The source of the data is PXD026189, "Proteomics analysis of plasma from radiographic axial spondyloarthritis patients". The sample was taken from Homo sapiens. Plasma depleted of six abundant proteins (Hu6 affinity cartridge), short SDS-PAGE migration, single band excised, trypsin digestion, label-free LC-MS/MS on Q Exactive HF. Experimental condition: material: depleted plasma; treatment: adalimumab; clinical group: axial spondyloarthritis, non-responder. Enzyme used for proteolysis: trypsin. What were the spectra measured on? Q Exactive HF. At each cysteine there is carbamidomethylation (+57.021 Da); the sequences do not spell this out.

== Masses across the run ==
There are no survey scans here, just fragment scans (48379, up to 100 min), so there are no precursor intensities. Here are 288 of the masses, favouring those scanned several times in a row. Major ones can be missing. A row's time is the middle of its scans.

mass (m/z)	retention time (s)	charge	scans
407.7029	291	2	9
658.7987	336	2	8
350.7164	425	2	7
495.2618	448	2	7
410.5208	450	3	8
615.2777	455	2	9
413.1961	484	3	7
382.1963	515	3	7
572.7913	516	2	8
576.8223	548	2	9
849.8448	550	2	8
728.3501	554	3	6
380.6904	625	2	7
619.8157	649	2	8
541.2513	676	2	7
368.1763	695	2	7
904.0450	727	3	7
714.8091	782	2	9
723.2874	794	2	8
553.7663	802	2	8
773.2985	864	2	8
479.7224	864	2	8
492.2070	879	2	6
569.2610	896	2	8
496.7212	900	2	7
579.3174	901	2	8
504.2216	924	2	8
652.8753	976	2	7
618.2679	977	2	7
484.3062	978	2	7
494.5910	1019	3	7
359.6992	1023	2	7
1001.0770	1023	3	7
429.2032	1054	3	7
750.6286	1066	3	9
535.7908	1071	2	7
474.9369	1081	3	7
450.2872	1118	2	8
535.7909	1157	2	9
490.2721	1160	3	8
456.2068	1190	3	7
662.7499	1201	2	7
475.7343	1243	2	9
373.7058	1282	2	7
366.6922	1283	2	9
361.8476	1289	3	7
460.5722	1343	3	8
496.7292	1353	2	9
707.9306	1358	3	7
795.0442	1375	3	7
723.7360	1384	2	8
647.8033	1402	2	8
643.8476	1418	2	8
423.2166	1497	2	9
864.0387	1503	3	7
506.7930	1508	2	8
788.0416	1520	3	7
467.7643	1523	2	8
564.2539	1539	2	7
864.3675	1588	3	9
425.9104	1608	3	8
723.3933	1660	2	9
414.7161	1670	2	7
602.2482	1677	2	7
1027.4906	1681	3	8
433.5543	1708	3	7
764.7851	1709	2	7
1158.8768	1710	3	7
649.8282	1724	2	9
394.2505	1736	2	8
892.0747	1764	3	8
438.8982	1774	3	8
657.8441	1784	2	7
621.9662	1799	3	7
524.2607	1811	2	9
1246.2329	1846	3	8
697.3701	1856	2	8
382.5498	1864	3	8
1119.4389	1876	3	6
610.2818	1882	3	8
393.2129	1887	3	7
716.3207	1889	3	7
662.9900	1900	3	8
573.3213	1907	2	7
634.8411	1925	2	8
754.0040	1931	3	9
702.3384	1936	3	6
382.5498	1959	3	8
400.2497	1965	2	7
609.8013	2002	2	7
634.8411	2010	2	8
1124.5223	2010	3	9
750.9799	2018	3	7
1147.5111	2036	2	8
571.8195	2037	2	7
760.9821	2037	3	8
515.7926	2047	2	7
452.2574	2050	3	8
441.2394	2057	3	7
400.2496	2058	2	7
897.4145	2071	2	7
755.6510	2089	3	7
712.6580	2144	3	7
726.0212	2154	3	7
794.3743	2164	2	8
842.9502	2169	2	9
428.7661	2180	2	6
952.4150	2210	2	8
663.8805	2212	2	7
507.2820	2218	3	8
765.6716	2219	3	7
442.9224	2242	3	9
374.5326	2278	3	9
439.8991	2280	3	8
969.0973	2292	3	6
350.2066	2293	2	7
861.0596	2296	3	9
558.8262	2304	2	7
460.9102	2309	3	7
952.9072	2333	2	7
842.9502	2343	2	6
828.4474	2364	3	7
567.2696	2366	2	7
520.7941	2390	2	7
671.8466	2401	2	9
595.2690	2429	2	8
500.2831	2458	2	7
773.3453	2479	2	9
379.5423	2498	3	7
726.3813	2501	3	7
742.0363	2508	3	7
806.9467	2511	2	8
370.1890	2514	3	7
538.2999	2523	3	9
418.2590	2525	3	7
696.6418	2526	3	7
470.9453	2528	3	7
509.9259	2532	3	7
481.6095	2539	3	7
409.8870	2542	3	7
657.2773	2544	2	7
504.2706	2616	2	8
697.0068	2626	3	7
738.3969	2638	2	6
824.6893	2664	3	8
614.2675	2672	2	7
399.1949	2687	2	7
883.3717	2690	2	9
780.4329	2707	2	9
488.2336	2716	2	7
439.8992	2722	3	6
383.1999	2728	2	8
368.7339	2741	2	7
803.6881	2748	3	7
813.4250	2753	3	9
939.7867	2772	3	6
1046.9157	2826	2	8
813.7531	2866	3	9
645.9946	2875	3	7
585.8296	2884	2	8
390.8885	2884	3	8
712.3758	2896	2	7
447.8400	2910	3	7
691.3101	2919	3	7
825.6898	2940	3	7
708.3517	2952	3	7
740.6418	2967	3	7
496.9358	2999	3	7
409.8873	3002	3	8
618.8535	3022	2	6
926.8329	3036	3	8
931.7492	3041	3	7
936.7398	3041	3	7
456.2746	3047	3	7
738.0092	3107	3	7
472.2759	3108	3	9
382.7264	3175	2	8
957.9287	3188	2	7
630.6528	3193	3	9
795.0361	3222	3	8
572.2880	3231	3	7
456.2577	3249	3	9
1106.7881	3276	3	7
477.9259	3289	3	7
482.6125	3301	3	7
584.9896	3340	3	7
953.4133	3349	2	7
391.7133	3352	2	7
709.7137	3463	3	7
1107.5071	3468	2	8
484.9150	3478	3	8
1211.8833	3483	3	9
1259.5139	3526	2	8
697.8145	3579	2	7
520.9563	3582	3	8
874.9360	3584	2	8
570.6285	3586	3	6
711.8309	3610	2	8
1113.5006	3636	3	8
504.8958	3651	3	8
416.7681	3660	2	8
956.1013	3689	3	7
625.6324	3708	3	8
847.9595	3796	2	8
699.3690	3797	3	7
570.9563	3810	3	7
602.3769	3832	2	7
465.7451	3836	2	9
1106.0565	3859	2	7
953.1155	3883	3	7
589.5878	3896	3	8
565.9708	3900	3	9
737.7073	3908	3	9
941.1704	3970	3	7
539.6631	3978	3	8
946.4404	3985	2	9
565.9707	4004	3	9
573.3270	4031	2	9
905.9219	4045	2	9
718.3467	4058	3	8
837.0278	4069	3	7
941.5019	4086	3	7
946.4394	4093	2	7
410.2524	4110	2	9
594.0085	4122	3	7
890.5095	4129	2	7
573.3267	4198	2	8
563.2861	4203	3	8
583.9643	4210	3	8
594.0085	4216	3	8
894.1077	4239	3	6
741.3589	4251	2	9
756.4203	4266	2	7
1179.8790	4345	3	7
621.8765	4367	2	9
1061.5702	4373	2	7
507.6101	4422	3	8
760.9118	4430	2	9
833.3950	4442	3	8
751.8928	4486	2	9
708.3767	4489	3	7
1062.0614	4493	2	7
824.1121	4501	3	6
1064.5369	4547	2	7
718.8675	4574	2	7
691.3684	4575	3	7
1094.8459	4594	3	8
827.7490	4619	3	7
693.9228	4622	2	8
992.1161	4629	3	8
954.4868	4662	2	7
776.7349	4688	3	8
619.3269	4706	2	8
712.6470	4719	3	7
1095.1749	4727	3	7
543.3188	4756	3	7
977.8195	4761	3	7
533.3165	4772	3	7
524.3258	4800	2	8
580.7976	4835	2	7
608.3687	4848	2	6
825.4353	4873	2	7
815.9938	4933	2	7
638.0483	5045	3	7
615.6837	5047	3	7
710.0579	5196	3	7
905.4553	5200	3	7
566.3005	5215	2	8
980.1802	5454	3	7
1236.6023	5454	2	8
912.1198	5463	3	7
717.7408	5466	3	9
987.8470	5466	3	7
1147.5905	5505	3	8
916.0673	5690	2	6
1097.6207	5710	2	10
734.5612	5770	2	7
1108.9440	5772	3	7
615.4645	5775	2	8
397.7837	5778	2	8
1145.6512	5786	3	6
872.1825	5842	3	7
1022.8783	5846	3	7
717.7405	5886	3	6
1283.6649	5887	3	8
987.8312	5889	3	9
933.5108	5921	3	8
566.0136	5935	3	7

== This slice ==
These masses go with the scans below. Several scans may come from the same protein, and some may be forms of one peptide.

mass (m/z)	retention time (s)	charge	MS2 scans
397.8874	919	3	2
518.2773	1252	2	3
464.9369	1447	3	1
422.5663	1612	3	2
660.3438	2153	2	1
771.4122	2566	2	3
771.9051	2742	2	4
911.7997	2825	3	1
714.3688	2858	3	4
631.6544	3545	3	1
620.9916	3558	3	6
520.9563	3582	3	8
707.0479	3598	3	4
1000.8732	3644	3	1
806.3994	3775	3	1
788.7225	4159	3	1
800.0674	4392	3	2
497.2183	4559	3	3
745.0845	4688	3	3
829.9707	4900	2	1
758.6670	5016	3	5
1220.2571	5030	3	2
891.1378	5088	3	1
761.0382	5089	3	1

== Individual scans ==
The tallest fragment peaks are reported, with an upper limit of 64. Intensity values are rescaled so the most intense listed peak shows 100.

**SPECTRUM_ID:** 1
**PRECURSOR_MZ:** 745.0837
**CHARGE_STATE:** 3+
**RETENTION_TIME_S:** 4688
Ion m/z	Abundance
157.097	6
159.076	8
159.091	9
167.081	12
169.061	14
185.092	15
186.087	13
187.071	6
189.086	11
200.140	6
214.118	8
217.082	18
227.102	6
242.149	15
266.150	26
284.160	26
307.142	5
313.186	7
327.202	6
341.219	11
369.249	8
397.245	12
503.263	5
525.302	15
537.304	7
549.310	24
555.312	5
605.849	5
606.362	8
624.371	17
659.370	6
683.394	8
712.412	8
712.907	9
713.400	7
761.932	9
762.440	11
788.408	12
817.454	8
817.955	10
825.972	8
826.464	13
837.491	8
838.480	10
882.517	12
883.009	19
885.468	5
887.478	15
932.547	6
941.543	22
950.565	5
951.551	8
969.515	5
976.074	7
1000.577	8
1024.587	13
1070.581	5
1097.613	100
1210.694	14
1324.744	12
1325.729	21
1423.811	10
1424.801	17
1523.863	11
Candidate peptides:
- GQPSVLQVVN[Deamidated]LPIVERPVCK: probable
- GQPSVLQ[Deamidated]VVNLPIVERPVCK: outside chance
From: Prothrombin (F2, P00734)
Annotation under the best match: 1097.61 is y9, 284.16 is internal PSV, 266.15 is internal PSV-H2O, 549.31 is y9++, 1325.73 is y11, 883.01 is y15++, 624.37 is internal PSVLQV, 1424.80 is y12, 525.30 is internal PSVLQ, 887.48 is y7, 185.09 is internal PS, 242.15 is internal LQ, 1210.69 is y10, 169.06 is b2-NH3, 1024.59 is y18++, 186.09 is b2, 826.46 is y14++, 167.08 is internal PS-H2O, 788.41 is y6, 397.25 is internal PSVL, 762.44 is y13++, 341.22 is internal VLQ, 1523.86 is y13, 817.96 is y14-NH3++, 712.91 is y12++, 817.45 is y14-H2O++, 683.39 is y18+++, 1000.58 is y8, 976.07 is y17++, 659.37 is y5, 932.55 is y16++, 157.10 is internal PS-CO, 327.20 is internal QVV, 307.14 is y2, 503.26 is y4, 605.85 is y10++

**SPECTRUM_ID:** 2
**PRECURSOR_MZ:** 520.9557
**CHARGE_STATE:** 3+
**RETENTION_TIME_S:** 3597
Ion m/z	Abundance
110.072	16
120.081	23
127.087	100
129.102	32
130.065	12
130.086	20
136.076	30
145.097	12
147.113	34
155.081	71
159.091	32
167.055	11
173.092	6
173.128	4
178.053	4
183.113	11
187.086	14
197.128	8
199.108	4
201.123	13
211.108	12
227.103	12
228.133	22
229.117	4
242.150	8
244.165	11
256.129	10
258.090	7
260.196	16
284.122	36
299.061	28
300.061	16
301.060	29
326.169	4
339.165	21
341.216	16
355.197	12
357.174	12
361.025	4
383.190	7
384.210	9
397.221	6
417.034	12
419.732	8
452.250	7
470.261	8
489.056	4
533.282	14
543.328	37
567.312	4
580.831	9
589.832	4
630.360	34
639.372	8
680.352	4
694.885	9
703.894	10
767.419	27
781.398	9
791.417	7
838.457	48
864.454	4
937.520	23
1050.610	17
Candidate peptides:
- GPEVQLVAHSPWLK: secure
From: Complement C4-A (C4A, P0C0L4) (or a close relative)
Annotation: 127.09 is a2, 155.08 is b2, 838.46 is y7, 543.33 is y4, 284.12 is b3, 630.36 is y5, 147.11 is y1, 129.10 is y1-H2O, 159.09 is immonium W, 767.42 is y6, 937.52 is y8, 228.13 is internal VQ, 339.17 is internal EVQ-H2O, 130.09 is y1-NH3, 1050.61 is y9, 260.20 is y2, 341.22 is internal VQL, 110.07 is immonium H, 201.12 is internal EV-CO, 227.10 is internal PE, 357.17 is internal EVQ, 211.11 is internal EV-H2O, 355.20 is a4, 703.89 is y12++, 256.13 is a3, 580.83 is y10-H2O++, 384.21 is y6++, 694.89 is y12-H2O++, 242.15 is internal QL, 639.37 is y11++, 419.73 is y7++, 470.26 is internal EVQL, 383.19 is b4, 397.22 is internal PWL, 199.11 is internal PE-CO, 326.17 is internal PEV, 567.31 is internal PEVQL, 589.83 is y10++, 229.12 is internal EV

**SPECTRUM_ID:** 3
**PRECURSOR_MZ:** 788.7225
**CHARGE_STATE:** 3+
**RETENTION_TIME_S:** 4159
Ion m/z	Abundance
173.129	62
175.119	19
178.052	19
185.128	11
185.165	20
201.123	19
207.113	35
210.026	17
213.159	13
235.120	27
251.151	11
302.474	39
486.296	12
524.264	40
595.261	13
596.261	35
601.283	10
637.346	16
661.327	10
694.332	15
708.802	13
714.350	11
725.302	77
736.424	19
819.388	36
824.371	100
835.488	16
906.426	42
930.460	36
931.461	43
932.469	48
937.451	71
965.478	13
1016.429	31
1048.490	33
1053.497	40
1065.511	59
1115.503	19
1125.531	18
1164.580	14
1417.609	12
Candidate peptides:
- ALSKHQDFN[Deamidated]SAVQLVENFCR: uncertain
- ALSKHQDFNSAVQLVENFCR as its M+1 isotope: outside chance
- ALSKHQ[Deamidated]DFNSAVQLVENFCR: outside chance
From: Prothrombin (F2, P00734)
Annotation under the best match: 824.37 is y6, 725.30 is y5, 937.45 is y7, 1065.51 is y8, 596.26 is y4, 1048.49 is y8-NH3, 175.12 is y1, 1164.58 is y9, 185.13 is b2, 714.35 is b13++

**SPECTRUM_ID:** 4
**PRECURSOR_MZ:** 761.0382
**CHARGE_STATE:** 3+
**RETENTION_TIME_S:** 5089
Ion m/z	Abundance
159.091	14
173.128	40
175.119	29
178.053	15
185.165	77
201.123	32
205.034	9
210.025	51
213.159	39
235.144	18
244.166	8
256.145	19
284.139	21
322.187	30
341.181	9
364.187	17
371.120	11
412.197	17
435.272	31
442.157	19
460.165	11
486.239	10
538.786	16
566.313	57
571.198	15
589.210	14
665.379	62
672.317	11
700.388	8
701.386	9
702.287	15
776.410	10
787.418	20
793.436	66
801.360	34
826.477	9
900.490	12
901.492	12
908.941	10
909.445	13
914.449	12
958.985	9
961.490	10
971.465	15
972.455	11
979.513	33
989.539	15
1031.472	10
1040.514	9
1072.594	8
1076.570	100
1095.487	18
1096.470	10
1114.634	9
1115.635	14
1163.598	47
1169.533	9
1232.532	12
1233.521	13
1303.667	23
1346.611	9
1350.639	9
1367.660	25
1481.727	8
Candidate peptides:
- IVEGSDAEIGM[Oxidation]SPWQVMLFR: secure
From: Prothrombin (F2, P00734)
Annotation: 1076.57 is y8, 185.17 is a2, 793.44 is y6, 665.38 is y5, 566.31 is y4, 1163.60 is y9, 213.16 is b2, 801.36 is b8, 979.51 is y7, 435.27 is y3, 322.19 is y2, 175.12 is y1, 1367.66 is y11, 1303.67 is y11-CH4SO, 284.14 is internal PW, 256.15 is internal PW-CO, 412.20 is internal PWQ, 538.79 is y8++, 971.47 is b10, 159.09 is immonium W, 914.45 is b9, 672.32 is b7, 776.41 is y6-NH3, 1350.64 is y11-NH3

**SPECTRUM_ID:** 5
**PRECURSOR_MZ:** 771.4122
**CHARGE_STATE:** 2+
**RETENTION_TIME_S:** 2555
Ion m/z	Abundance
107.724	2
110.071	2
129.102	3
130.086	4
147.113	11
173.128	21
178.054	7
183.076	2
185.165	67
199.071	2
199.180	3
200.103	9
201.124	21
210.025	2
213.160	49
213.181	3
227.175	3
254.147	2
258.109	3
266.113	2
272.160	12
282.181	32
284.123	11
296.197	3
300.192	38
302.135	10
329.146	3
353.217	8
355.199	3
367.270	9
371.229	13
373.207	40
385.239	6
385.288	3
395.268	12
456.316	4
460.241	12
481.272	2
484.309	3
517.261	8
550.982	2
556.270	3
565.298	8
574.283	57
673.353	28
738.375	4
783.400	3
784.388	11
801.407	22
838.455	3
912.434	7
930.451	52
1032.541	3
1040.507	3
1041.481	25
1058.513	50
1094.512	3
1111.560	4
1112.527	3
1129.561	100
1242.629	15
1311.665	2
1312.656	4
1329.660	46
Candidate peptides:
- VLSLAQEQVGGSPEK: secure
From: Complement C4-A (C4A, P0C0L4) (or a close relative)
Annotation: 1129.56 is y11, 185.17 is a2, 574.28 is y6, 930.45 is y9, 1058.51 is y10, 213.16 is b2, 1329.66 is y13, 373.21 is y3, 300.19 is b3, 282.18 is b3-H2O, 673.35 is y7, 1041.48 is y10-NH3, 801.41 is y8, 173.13 is internal LS-CO, 201.12 is internal LS, 1242.63 is y12, 395.27 is b4-H2O, 272.16 is internal SLA, 460.24 is y4, 147.11 is y1, 784.39 is y8-NH3, 200.10 is internal AQ, 517.26 is y5, 912.43 is y9-H2O, 456.32 is a5, 130.09 is y1-NH3, 129.10 is y1-H2O, 1112.53 is y11-NH3, 1040.51 is y10-H2O, 329.15 is internal AQE, 484.31 is b5, 258.11 is internal QE, 355.20 is y3-H2O, 556.27 is y6-H2O, 783.40 is y8-H2O, 254.15 is internal SLA-H2O, 1311.67 is y13-H2O

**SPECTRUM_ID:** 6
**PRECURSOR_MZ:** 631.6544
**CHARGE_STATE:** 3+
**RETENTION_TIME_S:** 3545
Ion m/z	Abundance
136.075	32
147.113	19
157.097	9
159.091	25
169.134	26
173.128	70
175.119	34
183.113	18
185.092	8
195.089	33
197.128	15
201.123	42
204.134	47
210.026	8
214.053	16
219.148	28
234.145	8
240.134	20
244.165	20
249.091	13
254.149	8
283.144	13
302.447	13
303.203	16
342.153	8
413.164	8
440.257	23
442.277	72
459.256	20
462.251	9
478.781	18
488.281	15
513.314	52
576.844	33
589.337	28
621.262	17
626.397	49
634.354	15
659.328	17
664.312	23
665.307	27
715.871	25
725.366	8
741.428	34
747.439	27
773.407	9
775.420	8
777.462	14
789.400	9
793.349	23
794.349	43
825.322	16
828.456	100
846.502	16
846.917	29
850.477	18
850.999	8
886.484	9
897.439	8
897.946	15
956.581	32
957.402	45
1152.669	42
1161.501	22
Candidate peptides:
- VTGWGNLKETW[Dioxidation]TANVGK: uncertain
- VTGW[Dioxidation]GNLKETWTANVGK: outside chance
From: Prothrombin (F2, P00734), if the peptide is right
Annotation under the best match: 173.13 is a2, 204.13 is y2, 201.12 is b2, 846.92 is y15++, 589.34 is y6, 159.09 is immonium W, 240.13 is b3-H2O, 147.11 is y1, 183.11 is b2-H2O, 303.20 is y3, 488.28 is y5, 897.95 is y16++ 13C, 789.40 is y7-H2O, 897.44 is y16++, 725.37 is y13++

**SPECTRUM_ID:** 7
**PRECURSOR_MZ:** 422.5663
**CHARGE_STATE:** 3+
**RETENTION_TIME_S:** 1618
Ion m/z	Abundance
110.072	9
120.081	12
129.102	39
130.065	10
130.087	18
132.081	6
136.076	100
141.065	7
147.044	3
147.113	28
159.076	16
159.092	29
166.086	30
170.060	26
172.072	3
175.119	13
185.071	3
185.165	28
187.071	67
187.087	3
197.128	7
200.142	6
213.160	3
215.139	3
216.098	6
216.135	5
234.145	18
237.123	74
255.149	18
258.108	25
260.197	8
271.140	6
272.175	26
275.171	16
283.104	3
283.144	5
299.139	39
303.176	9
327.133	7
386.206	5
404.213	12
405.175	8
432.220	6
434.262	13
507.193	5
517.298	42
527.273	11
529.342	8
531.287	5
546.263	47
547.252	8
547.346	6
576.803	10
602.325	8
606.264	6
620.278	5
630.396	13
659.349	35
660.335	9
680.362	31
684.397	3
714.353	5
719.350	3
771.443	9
Candidate peptides:
- LVN[Ammonia-loss]GQSHISLSK: uncertain
- LVNGQ[Ammonia-loss]SHISLSK: outside chance
From: Complement C4-A (C4A, P0C0L4) (or a close relative), if the peptide is right
Annotation under the best match: 129.10 is y1-H2O, 147.11 is y1, 185.17 is a2, 130.09 is y1-NH3, 234.15 is y2, 434.26 is y4, 527.27 is y10++, 576.80 is y11++, 110.07 is immonium H, 771.44 is y7, 529.34 is y5-H2O, 547.35 is y5, 216.14 is y2-H2O, 684.40 is y6, 719.35 is b7, 213.16 is b2

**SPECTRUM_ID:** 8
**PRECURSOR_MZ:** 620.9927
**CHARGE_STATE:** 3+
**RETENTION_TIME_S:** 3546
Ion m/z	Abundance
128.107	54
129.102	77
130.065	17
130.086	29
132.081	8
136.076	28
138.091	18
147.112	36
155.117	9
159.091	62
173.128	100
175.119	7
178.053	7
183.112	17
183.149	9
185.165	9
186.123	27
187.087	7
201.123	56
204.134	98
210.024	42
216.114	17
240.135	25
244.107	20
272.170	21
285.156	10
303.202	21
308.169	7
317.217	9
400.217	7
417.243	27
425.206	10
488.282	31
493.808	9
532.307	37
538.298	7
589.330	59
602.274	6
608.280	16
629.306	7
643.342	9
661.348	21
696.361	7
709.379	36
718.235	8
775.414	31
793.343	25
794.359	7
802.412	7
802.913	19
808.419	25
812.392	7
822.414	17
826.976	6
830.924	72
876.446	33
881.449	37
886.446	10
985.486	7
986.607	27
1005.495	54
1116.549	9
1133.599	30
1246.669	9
Candidate peptides:
- VTGWGNLKETWTANVGK: secure
From: Prothrombin (F2, P00734)
Annotation: 173.13 is a2, 204.13 is y2, 129.10 is y1-H2O, 830.92 is y15++, 159.09 is immonium W, 589.33 is y6, 201.12 is b2, 1005.50 is y9, 881.45 is y16++, 709.38 is y13++, 147.11 is y1, 876.45 is y8, 775.41 is y7, 488.28 is y5, 1133.60 is y10, 130.09 is y1-NH3, 417.24 is y4, 186.12 is y2-H2O, 240.14 is b3-H2O, 303.20 is y3, 244.11 is internal GW, 183.11 is b2-H2O, 216.11 is internal GW-CO, 822.41 is y15-NH3++, 285.16 is internal GNL, 1246.67 is y11, 802.41 is y14++, 400.22 is y4-NH3

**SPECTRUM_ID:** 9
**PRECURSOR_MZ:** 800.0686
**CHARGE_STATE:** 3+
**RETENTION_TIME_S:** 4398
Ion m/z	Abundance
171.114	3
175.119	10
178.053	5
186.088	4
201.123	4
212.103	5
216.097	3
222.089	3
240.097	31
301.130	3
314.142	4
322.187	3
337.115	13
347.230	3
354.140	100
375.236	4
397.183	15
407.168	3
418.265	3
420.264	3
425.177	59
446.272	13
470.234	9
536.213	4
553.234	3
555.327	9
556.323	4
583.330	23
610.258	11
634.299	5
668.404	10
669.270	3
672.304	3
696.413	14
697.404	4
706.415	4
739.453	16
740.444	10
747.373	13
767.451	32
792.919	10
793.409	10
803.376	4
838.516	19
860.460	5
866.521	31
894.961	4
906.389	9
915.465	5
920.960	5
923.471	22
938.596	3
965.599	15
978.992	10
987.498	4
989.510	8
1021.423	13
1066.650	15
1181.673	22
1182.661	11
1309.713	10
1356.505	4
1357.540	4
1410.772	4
Candidate peptides:
- [Gln->pyro-Glu]-QQNAQGGFSSTQDTVVALHALSR: probable
From: Pregnancy zone protein (PZP, P20742)
Annotation: 354.14 is b3, 425.18 is b4, 767.45 is y7, 866.52 is y8, 240.10 is b2, 583.33 is y5, 923.47 is y18++, 1181.67 is y11, 965.60 is y9, 1066.65 is y10, 397.18 is a4, 696.41 is y6, 446.27 is y4, 337.12 is b3-NH3, 610.26 is b6, 792.92 is y15++, 1309.71 is y12, 175.12 is y1, 978.99 is y19-NH3++, 212.10 is a2, 201.12 is internal TV, 375.24 is y3, 536.21 is b5-NH3, 987.50 is y19++, 186.09 is internal NA, 894.96 is y17++, 1410.77 is y13, 222.09 is b2-H2O, 322.19 is internal ALH, 407.17 is b4-H2O, 171.11 is internal VA, 553.23 is b5
Apparently also in the isolation window: HYYIGIIETTWDYASDHGEK/3 at m/z 800.04, with 301.13 is b2, 470.23 is y4, 634.30 is b5, 860.46 is b7, 906.39 is y8, 989.51 is b8, 1021.42 is y9

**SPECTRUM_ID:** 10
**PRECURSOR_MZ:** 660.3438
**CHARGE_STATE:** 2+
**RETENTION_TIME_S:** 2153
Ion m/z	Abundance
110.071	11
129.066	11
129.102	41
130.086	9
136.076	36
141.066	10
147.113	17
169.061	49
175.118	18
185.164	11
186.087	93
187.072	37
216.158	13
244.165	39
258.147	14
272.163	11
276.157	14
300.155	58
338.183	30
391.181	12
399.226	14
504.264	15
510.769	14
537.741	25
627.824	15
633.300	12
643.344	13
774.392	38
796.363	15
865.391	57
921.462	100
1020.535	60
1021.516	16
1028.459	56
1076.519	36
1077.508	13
Candidate peptides:
- GQ[Deamidated]IVFMNREPK: favoured
From: Complement C4-A (C4A, P0C0L4) (or a close relative), if the peptide is right
Annotation: 921.46 is y7, 1020.54 is y8, 300.16 is b3, 169.06 is b2-H2O, 129.10 is y1-H2O, 244.17 is y2, 774.39 is y6, 187.07 is b2, 1076.52 is b9, 147.11 is y1, 399.23 is b4, 510.77 is y8++, 643.34 is y5, 272.16 is a3, 130.09 is y1-NH3

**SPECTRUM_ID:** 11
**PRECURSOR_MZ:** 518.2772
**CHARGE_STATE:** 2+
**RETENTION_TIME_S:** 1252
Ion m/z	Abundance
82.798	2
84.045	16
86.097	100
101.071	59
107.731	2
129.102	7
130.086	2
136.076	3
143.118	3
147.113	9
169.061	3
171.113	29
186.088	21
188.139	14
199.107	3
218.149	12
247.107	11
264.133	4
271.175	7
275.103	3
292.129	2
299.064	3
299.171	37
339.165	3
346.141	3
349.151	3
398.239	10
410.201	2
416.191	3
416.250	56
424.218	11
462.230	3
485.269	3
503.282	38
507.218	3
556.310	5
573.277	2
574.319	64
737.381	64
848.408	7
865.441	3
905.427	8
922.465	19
Candidate peptides:
- LGQYASPTAK: secure
From: Complement C4-A (C4A, P0C0L4) (or a close relative)
Annotation: 86.10 is immonium L/I, 574.32 is y6, 737.38 is y7, 101.07 is immonium Q, 416.25 is y4, 503.28 is y5, 299.17 is b3, 171.11 is b2, 186.09 is internal GQ, 922.47 is y9, 84.05 is immonium Q-NH3, 218.15 is y2, 424.22 is y8-H2O++, 398.24 is y4-H2O, 147.11 is y1, 905.43 is y9-NH3, 848.41 is y8-NH3, 129.10 is y1-H2O, 271.18 is a3, 556.31 is y6-H2O, 264.13 is internal QY-CO, 143.12 is a2, 136.08 is immonium Y, 349.15 is internal GQY, 865.44 is y8, 199.11 is internal PT, 462.23 is b4, 485.27 is y5-H2O, 292.13 is internal QY, 130.09 is y1-NH3

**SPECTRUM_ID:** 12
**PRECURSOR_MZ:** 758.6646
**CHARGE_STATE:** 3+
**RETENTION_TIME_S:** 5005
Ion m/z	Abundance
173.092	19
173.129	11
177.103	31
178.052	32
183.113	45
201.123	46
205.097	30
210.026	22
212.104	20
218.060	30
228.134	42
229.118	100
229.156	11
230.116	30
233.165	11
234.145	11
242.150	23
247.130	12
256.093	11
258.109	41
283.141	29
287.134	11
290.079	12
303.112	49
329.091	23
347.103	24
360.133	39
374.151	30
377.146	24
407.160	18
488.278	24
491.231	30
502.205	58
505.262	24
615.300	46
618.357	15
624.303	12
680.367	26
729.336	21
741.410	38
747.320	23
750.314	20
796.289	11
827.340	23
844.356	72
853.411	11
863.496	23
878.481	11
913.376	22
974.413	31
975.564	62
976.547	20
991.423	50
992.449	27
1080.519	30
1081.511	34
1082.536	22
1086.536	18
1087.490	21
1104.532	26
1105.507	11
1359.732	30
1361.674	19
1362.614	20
Candidate peptides:
- AACAQLNDFLQEYGTQGCQ[Deamidated]V: probable
From: Complement C4-A (C4A, P0C0L4) (or a close relative)
Annotation: 229.12 is y2-H2O, 844.36 is b8, 502.21 is b5, 991.42 is b9, 303.11 is b3, 615.30 is b6, 360.13 is internal CAQ, 974.41 is b9-NH3, 374.15 is b4, 1104.53 is b10, 377.15 is internal NDF, 347.10 is internal GCQ[Deamidated], 827.34 is b8-NH3, 913.38 is y8, 1087.49 is b10-NH3, 729.34 is b7, 750.31 is y7, 407.16 is y3, 247.13 is y2, 287.13 is internal GTQ

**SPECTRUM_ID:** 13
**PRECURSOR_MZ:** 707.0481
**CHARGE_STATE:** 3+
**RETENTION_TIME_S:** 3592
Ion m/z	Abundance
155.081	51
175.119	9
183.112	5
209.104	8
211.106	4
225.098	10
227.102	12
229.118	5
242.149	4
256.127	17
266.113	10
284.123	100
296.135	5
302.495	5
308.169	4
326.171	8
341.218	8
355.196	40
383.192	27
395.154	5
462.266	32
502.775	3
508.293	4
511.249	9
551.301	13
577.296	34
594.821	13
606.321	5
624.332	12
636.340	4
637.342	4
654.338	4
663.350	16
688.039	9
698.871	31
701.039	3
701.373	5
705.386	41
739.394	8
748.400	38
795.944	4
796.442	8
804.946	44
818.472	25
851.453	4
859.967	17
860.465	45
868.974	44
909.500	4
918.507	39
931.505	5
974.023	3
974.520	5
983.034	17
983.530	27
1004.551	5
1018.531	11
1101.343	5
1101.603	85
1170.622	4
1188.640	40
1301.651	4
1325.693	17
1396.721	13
Relative to scan 2, the neutral mass is about 558.28 Da heavier. The peaks in common include scan 2's b2, b3 and b4. Moved by the same mass: scan 2's y1 to 705.39 (y6 here), y2 to 818.47 (y7 here), y4 to 1101.60 (y9 here), y5 to 1188.64 (y10 here), y6 to 1325.69 (y11 here).
Candidate peptides:
- GPEVQLVAHSPWLKDSLSR: secure
From: Complement C4-A (C4A, P0C0L4) (or a close relative)
Annotation: 284.12 is b3, 1101.60 is y9, 155.08 is b2, 860.47 is y15-NH3++, 868.97 is y15++, 804.95 is y14++, 705.39 is y6, 1188.64 is y10, 355.20 is a4, 918.51 is y16++, 748.40 is y13++, 577.30 is y5, 462.27 is y4, 698.87 is y12++, 383.19 is b4, 983.53 is y17++ 13C, 818.47 is y7, 983.03 is y17++, 1325.69 is y11, 256.13 is a3, 859.97 is y15-H2O++, 663.35 is y11++, 594.82 is y10++, 551.30 is y9++, 1396.72 is y12, 227.10 is internal PE, 624.33 is b6, 1018.53 is b10, 266.11 is b3-H2O, 225.10 is internal HS, 175.12 is y1, 511.25 is b5, 688.04 is y18+++, 209.10 is internal AH, 739.39 is y13-H2O++, 796.44 is y14-NH3++, 341.22 is internal VQL, 326.17 is internal PEV, 1004.55 is y8, 296.14 is internal AHS, 931.51 is b9, 701.37 is precursor-NH3+++, 229.12 is internal EV, 606.32 is b6-H2O, 974.52 is y17-NH3++, 795.94 is y14-H2O++, 1170.62 is y10-H2O, 654.34 is y11-H2O++, 308.17 is internal VAH, 909.50 is y16-H2O++, 1301.65 is b12, 211.11 is internal EV-H2O, 242.15 is internal QL, 502.78 is y8++, 701.04 is precursor-H2O+++, 974.02 is y17-H2O++

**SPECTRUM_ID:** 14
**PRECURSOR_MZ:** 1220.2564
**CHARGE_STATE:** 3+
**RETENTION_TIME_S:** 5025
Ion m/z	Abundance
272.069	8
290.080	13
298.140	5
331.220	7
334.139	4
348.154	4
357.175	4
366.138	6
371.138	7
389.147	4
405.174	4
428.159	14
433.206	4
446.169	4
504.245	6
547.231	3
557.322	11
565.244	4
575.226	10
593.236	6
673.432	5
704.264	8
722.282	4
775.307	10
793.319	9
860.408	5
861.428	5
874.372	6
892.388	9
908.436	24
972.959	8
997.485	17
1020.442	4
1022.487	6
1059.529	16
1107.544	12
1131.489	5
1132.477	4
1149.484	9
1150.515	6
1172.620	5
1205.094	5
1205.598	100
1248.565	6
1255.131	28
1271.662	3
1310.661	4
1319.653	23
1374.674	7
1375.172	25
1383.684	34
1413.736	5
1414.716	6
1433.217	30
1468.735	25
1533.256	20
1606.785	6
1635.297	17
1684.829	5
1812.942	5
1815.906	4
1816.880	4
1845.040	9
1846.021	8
Candidate peptides:
- ECVGFEAVQEVPVGLVQPASATLYDYYN[Deamidated]PERR as its M+1 isotope: probable
From: Complement C4-A (C4A, P0C0L4) (or a close relative)
Annotation: 1205.60 is y21++, 1383.68 is y24++, 1433.22 is y25++, 1255.13 is y22++, 1468.74 is y26++, 1375.17 is y24-NH3++, 1319.65 is y23++, 1533.26 is y27++, 1635.30 is y29++, 428.16 is b4-H2O, 290.08 is b2, 1107.54 is y19++, 557.32 is y4, 775.31 is b7-H2O, 575.23 is b5-H2O, 892.39 is b8, 793.32 is b7, 1149.48 is b10, 704.26 is b6-H2O, 272.07 is b2-H2O, 972.96 is y16++, 371.14 is b3-H2O, 1374.67 is y24-H2O++, 331.22 is y2, 1022.49 is y17++, 1248.57 is b11, 593.24 is b5, 1606.79 is y28++, 874.37 is b8-H2O, 1131.49 is b10-H2O, 860.41 is y14++, 1684.83 is y30++, 1816.88 is y15, 1310.66 is y23-H2O++, 1020.44 is b9, 389.15 is b3, 565.24 is a5, 722.28 is b6, 334.14 is internal GFE, 348.15 is internal FEA, 1132.48 is b10-NH3, 357.18 is internal VQE, 446.17 is b4, 433.21 is internal VGFE, 405.17 is internal GFEA

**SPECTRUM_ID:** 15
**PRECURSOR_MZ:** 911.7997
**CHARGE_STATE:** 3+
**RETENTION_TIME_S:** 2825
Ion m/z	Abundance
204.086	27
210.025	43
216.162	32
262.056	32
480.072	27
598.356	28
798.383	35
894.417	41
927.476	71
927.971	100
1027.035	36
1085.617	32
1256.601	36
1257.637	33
Candidate peptides: not identified

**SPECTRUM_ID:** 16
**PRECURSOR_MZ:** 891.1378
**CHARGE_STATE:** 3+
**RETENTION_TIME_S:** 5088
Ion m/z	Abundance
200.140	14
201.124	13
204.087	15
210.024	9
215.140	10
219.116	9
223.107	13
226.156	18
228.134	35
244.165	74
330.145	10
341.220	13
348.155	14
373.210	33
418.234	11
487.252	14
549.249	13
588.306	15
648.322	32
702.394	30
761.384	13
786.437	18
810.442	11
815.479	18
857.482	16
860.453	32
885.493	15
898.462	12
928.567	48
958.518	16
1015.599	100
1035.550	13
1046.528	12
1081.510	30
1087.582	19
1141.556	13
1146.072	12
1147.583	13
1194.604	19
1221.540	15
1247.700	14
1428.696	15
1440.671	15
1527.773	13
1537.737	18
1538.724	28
Candidate peptides: none found

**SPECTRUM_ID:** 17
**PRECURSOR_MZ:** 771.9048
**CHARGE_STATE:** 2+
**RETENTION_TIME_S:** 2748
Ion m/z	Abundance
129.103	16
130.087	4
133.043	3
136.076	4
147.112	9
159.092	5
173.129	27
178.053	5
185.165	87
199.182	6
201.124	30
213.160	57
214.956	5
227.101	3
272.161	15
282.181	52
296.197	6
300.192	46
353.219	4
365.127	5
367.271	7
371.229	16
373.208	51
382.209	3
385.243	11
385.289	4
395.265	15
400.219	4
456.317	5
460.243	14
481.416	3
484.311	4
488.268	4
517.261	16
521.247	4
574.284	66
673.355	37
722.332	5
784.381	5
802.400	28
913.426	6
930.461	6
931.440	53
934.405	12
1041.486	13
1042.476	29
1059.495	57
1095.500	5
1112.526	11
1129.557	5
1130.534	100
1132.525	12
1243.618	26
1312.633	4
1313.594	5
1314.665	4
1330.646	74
Relative to scan 5, the neutral mass is about 0.99 Da heavier. Recurring here: scan 5's b3, b5, y1, y3, y4, y5, y6 and y7. Moved by the same mass: scan 5's y8 to 802.40, y9 to 931.44, y10 to 1059.50, y11 to 1130.53, y12 to 1243.62.
Candidate peptides:
- VLSLAQEQ[Deamidated]VGGSPEK: secure
From: Complement C4-A (C4A, P0C0L4) (or a close relative)
Annotation: 1130.53 is y11, 185.17 is a2, 1330.65 is y13, 574.28 is y6, 213.16 is b2, 1059.50 is y10, 931.44 is y9, 282.18 is b3-H2O, 373.21 is y3, 300.19 is b3, 673.36 is y7, 201.12 is internal LS, 1042.48 is y10-NH3, 802.40 is y8, 173.13 is internal LS-CO, 1243.62 is y12, 129.10 is y1-H2O, 517.26 is y5, 395.27 is b4-H2O, 272.16 is internal SLA, 460.24 is y4, 1041.49 is y10-H2O, 385.24 is internal LSLA, 1112.53 is y11-H2O, 147.11 is y1, 913.43 is y9-H2O, 784.38 is y8-H2O, 456.32 is a5, 400.22 is internal SLAQ, 130.09 is y1-NH3, 521.25 is y10-H2O++, 484.31 is b5, 1312.63 is y13-H2O, 227.10 is internal PE

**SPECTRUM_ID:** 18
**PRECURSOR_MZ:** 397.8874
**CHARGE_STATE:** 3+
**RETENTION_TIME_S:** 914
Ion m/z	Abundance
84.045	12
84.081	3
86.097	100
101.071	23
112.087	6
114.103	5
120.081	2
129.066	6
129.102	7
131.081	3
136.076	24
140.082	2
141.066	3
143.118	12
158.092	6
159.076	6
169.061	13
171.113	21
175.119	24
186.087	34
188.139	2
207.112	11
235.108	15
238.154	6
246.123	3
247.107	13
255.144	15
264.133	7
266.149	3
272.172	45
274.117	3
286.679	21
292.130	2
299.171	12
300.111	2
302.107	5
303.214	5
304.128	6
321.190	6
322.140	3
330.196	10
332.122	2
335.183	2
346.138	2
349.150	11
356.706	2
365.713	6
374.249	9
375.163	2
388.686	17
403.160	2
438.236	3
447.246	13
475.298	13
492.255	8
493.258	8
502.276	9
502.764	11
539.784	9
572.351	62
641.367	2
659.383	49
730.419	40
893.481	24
Compared with scan 11, this peptide measures about 156.10 Da heavier. Shared peaks include scan 11's b2 and b3. Shifted by that mass: scan 11's y1 to 303.21 (y2 here), y2 to 374.25 (y3 here), y4 to 572.35 (y5 here), y5 to 659.38 (y6 here), y6 to 730.42 (y7 here).
Candidate peptides:
- LGQYASPTAKR: secure
From: Complement C4-A (C4A, P0C0L4) (or a close relative)
Annotation: 86.10 is immonium L/I, 572.35 is y5, 659.38 is y6, 730.42 is y7, 186.09 is internal GQ, 893.48 is y8, 175.12 is y1, 136.08 is immonium Y, 101.07 is immonium Q, 171.11 is b2, 286.68 is y5++, 235.11 is internal YA, 447.25 is y8++, 475.30 is y4, 84.05 is immonium Q-NH3, 299.17 is b3, 143.12 is a2, 349.15 is internal GQY, 207.11 is internal YA-CO, 502.76 is y9-NH3++, 330.20 is y6++, 374.25 is y3, 539.78 is y10++, 264.13 is internal QY-CO, 365.71 is y7++, 304.13 is internal YAS-H2O, 158.09 is y1-NH3, 159.08 is internal AS, 321.19 is y6-H2O++, 238.15 is y4++, 112.09 is immonium R-NH3, 303.21 is y2, 84.08 is immonium K-NH3, 322.14 is internal YAS, 438.24 is y8-H2O++, 131.08 is internal AS-CO, 141.07 is internal AS-H2O, 641.37 is y6-H2O, 356.71 is y7-H2O++, 292.13 is internal QY

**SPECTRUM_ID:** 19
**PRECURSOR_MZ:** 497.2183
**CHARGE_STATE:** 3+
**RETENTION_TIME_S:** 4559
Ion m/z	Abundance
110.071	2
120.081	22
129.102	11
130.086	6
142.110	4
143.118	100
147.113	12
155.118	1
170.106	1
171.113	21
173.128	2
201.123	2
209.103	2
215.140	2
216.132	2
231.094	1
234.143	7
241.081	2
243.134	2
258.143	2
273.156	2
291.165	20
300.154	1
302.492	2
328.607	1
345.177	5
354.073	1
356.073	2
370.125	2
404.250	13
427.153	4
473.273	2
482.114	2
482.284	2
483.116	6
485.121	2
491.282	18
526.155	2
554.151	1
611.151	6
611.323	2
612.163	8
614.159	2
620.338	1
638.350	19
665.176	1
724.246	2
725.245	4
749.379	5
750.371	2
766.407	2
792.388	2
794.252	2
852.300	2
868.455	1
Candidate peptides:
- GLEEELQFSLGSK with an iron(III) ion in place of three protons (+52.911 Da); the site is not settled: probable
From: Complement C4-A (C4A, P0C0L4) (or a close relative)
Annotation: 143.12 is a2, 120.08 is immonium F, 171.11 is b2, 291.17 is y3, 638.35 is y6, 491.28 is y5, 404.25 is y4, 147.11 is y1, 129.10 is y1-H2O, 234.14 is y2, 130.09 is y1-NH3, 611.15 is b5, 749.38 is y7-NH3, 345.18 is internal SLGS, 173.13 is internal SL-CO, 473.27 is y5-H2O, 201.12 is internal SL, 852.30 is b7, 215.14 is internal LE-CO, 258.14 is internal SLG, 482.11 is b4, 273.16 is y3-H2O, 243.13 is internal LE, 216.13 is y2-H2O, 766.41 is y7, 620.34 is y6-H2O, 300.15 is b3

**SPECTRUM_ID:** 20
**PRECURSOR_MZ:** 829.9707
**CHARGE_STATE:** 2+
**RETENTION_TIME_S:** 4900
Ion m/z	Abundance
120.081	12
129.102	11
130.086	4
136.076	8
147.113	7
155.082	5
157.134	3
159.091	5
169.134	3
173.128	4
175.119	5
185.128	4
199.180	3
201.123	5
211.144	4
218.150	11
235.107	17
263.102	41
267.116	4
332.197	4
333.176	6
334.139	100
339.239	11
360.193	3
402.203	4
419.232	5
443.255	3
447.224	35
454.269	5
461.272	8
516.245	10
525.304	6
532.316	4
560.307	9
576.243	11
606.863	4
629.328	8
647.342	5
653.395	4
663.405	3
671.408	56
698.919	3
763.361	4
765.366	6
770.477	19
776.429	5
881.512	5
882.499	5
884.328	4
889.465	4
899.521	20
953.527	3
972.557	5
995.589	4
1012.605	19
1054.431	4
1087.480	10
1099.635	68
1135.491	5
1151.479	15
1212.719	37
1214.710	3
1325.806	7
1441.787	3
Candidate peptides:
- DFALLSLQ[Deamidated]VPLKDAK: secure
From: Complement C4-A (C4A, P0C0L4) (or a close relative)
Annotation: 334.14 is b3, 1099.64 is y10, 671.41 is y6, 263.10 is b2, 1212.72 is y11, 447.22 is b4, 899.52 is y8, 1012.61 is y9, 770.48 is y7, 235.11 is a2, 120.08 is immonium F, 129.10 is y1-H2O, 339.24 is internal PLK, 218.15 is y2, 560.31 is b5, 629.33 is b6-H2O, 461.27 is y4, 1325.81 is y12, 147.11 is y1, 525.30 is internal PLKDA, 333.18 is y3, 454.27 is internal PLKD, 881.51 is y8-H2O, 882.50 is y8-NH3, 201.12 is y2-NH3, 647.34 is b6, 653.40 is y6-H2O, 889.47 is b8, 185.13 is internal AL, 532.32 is a5, 332.20 is internal FAL, 130.09 is y1-NH3, 211.14 is internal PL, 606.86 is y11++, 1441.79 is b13, 157.13 is internal AL-CO, 698.92 is y13++, 663.41 is y12++

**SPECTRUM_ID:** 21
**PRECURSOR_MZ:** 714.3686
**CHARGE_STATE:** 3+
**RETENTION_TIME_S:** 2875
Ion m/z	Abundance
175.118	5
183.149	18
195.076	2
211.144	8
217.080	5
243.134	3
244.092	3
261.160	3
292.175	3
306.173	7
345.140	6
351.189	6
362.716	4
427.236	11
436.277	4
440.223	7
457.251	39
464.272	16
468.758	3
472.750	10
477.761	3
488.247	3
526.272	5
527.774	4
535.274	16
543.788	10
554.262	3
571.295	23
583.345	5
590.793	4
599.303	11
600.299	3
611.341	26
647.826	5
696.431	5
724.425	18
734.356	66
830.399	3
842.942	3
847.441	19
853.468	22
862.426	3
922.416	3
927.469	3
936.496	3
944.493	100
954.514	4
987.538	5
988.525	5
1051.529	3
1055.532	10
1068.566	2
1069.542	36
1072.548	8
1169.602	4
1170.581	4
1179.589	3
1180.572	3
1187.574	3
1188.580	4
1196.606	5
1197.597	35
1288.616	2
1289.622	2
Candidate peptides:
- RGHLFLQ[Deamidated]TDQPIYNPGQR: secure
From: Complement C4-A (C4A, P0C0L4) (or a close relative)
Annotation: 944.49 is y8, 734.36 is y6, 457.25 is y4, 1069.54 is b9, 1197.60 is b10, 611.34 is b5, 571.30 is y5, 853.47 is b7, 847.44 is y7, 724.43 is b6, 183.15 is internal PI-CO, 535.27 is b9++, 464.27 is b4, 427.24 is b7++, 599.30 is b10++, 472.75 is y8++, 1055.53 is y9-NH3, 211.14 is internal PI, 1072.55 is y9, 440.22 is y4-NH3, 306.17 is b5++, 351.19 is b3, 345.14 is internal TDQ, 526.27 is b9-H2O++, 217.08 is internal TD, 696.43 is a6, 175.12 is y1, 583.35 is a5, 647.83 is b11++, 362.72 is b6++, 590.79 is b10-NH3++, 954.51 is b8, 1188.58 is y10 13C, 436.28 is a4, 1169.60 is a10, 927.47 is y8-NH3, 468.76 is b8-H2O++, 1179.59 is b10-H2O, 1051.53 is b9-H2O, 244.09 is internal DQ, 936.50 is b8-H2O, 477.76 is b8++, 1187.57 is y10, 261.16 is internal LF, 243.13 is internal LQ[Deamidated], 1180.57 is b10-NH3, 488.25 is internal PIYN, 554.26 is y5-NH3, 1289.62 is y11 13C, 1288.62 is y11

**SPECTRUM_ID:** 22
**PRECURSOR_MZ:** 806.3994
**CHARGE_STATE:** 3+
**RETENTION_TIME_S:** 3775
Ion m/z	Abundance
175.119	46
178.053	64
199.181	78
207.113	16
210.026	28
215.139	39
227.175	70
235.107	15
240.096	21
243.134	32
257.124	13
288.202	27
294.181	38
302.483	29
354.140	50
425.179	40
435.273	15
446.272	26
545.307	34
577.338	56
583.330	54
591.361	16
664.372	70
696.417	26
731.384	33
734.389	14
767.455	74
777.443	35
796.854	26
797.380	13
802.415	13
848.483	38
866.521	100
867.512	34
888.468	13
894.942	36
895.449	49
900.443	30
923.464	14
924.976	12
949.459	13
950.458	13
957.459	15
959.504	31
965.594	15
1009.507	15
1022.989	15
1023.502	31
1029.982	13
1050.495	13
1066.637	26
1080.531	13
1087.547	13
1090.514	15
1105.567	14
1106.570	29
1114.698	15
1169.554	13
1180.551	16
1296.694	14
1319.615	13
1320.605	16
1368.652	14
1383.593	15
Candidate peptides:
- QQNAQGGFSSTQ[Deamidated]DTVVALHALSR as its M+1 isotope: favoured
- Q[Deamidated]QNAQGGFSSTQDTVVALHALSR as its M+1 isotope: outside chance
From: Pregnancy zone protein (PZP, P20742)
Annotation under the best match: 866.52 is y8, 767.46 is y7, 583.33 is y5, 354.14 is b3-NH3, 895.45 is y17++, 175.12 is y1, 425.18 is b4-NH3, 1023.50 is y20++, 446.27 is y4, 696.42 is y6, 1066.64 is y10, 240.10 is b2-NH3, 435.27 is internal LHAL, 965.59 is y9, 1080.53 is y21++, 257.12 is b2

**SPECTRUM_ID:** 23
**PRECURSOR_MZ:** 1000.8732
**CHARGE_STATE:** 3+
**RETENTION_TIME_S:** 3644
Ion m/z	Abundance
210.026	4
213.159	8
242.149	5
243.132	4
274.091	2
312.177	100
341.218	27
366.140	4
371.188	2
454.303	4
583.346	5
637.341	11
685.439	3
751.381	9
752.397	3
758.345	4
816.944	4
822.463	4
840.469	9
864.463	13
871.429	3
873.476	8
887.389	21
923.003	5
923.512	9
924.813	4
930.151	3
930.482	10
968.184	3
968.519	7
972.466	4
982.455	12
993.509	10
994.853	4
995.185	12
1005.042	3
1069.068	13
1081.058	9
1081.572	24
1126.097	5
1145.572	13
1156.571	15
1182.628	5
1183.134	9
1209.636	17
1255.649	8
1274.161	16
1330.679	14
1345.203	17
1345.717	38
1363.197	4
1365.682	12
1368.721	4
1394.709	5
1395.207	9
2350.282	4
Candidate peptides:
- VLQIEKEGAIHREELVYELNPLDHR: secure
From: Complement C4-A (C4A, P0C0L4) (or a close relative)
Annotation: 312.18 is y2, 341.22 is b3, 1345.20 is b23++, 1209.64 is y20++, 1274.16 is y21++, 1156.57 is y9, 1330.68 is y22++, 864.46 is y7, 1069.07 is b18++, 1145.57 is y19++, 995.19 is precursor-NH3+++, 637.34 is y5, 930.48 is y23+++ 13C, 993.51 is y8, 751.38 is y6, 1395.21 is y23++ 13C, 1081.06 is y18++, 1183.13 is b20++ 13C, 840.47 is b7, 923.51 is b16++ 13C, 873.48 is b15++, 213.16 is b2, 1255.65 is y10, 583.35 is b5, 242.15 is internal LQ, 923.00 is b16++, 1182.63 is b20++, 1394.71 is y23++, 816.94 is b14++, 994.85 is precursor-H2O+++, 454.30 is b4, 243.13 is internal IE, 822.46 is b7-H2O, 1368.72 is y11, 930.15 is y23+++

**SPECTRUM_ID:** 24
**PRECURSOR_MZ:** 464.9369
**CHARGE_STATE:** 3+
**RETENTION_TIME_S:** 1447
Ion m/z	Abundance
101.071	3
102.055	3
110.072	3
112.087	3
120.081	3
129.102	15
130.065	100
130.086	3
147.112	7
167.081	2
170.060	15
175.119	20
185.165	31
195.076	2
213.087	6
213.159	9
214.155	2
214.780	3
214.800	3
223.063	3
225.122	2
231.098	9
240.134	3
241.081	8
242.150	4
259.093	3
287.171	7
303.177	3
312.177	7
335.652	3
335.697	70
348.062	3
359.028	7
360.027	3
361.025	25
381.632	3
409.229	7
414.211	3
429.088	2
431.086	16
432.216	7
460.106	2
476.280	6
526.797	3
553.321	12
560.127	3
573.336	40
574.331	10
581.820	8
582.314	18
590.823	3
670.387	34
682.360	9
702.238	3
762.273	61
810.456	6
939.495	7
Candidate peptides:
- VLQIEKEGAIHR: secure
From: Complement C4-A (C4A, P0C0L4) (or a close relative)
Annotation: 185.17 is a2, 175.12 is y1, 582.31 is y10-NH3++, 553.32 is y5, 213.16 is b2, 682.36 is y6, 581.82 is y10-H2O++, 939.50 is y8, 312.18 is y2, 810.46 is y7, 242.15 is internal GAI, 102.06 is immonium E, 110.07 is immonium H, 101.07 is immonium Q, 112.09 is immonium R-NH3, 590.82 is y10++, 526.80 is y9++

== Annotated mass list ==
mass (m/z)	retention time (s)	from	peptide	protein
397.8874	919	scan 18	LGQYASPTAKR	C4A (or a close relative)
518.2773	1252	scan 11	LGQYASPTAK	C4A (or a close relative)
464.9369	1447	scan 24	VLQIEKEGAIHR	C4A (or a close relative)
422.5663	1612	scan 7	LVN[Ammonia-loss]GQSHISLSK (only a guess)	C4A (or a close relative), if the peptide is right
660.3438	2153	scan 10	GQ[Deamidated]IVFMNREPK (uncertain)	C4A (or a close relative), if the peptide is right
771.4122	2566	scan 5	VLSLAQEQVGGSPEK	C4A (or a close relative)
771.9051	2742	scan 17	VLSLAQEQ[Deamidated]VGGSPEK	C4A (or a close relative)
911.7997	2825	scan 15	unassigned	-
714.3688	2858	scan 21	RGHLFLQ[Deamidated]TDQPIYNPGQR	C4A (or a close relative)
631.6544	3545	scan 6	VTGWGNLKETW[Dioxidation]TANVGK (uncertain)	F2, if the peptide is right
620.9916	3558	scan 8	VTGWGNLKETWTANVGK	F2
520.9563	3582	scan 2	GPEVQLVAHSPWLK	C4A (or a close relative)
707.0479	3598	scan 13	GPEVQLVAHSPWLKDSLSR	C4A (or a close relative)
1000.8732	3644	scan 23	VLQIEKEGAIHREELVYELNPLDHR	C4A (or a close relative)
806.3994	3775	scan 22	QQNAQGGFSSTQ[Deamidated]DTVVALHALSR as its M+1 isotope (uncertain)	PZP
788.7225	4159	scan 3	ALSKHQDFN[Deamidated]SAVQLVENFCR (uncertain)	F2
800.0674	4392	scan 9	[Gln->pyro-Glu]-QQNAQGGFSSTQDTVVALHALSR	PZP
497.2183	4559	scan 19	GLEEELQFSLGSK plus an iron(III) ion in place of three protons (+52.911 Da), site not determined	C4A (or a close relative)
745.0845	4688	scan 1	GQPSVLQVVN[Deamidated]LPIVERPVCK (site uncertain)	F2
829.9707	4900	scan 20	DFALLSLQ[Deamidated]VPLKDAK	C4A (or a close relative)
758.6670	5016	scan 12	AACAQLNDFLQEYGTQGCQ[Deamidated]V	C4A (or a close relative)
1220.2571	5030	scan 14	ECVGFEAVQEVPVGLVQPASATLYDYYN[Deamidated]PERR as its M+1 isotope	C4A (or a close relative)
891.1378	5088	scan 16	unassigned	-
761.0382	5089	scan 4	IVEGSDAEIGM[Oxidation]SPWQVMLFR	F2

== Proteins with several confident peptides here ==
- Scans 1, 3, 4 and 8: 4 peptides of Prothrombin (F2, P00734). These scans cover residues 244-263, 364-383 and 501-537 of its 622 residues. Scan 6 may belong here too.
- Scans 2, 5, 11, 12, 13, 14, 17, 18, 19, 20, 21, 23 and 24: 12 peptides of Complement C4-A (C4A, P0C0L4). These scans cover residues 81-95, 105-123, 138-155, 691-701, 930-954, 1085-1099, 1353-1365, 1534-1565 and 1725-1744 of its 1744 residues. Each could also come from a close relative. Scans 7 and 10 may belong here too.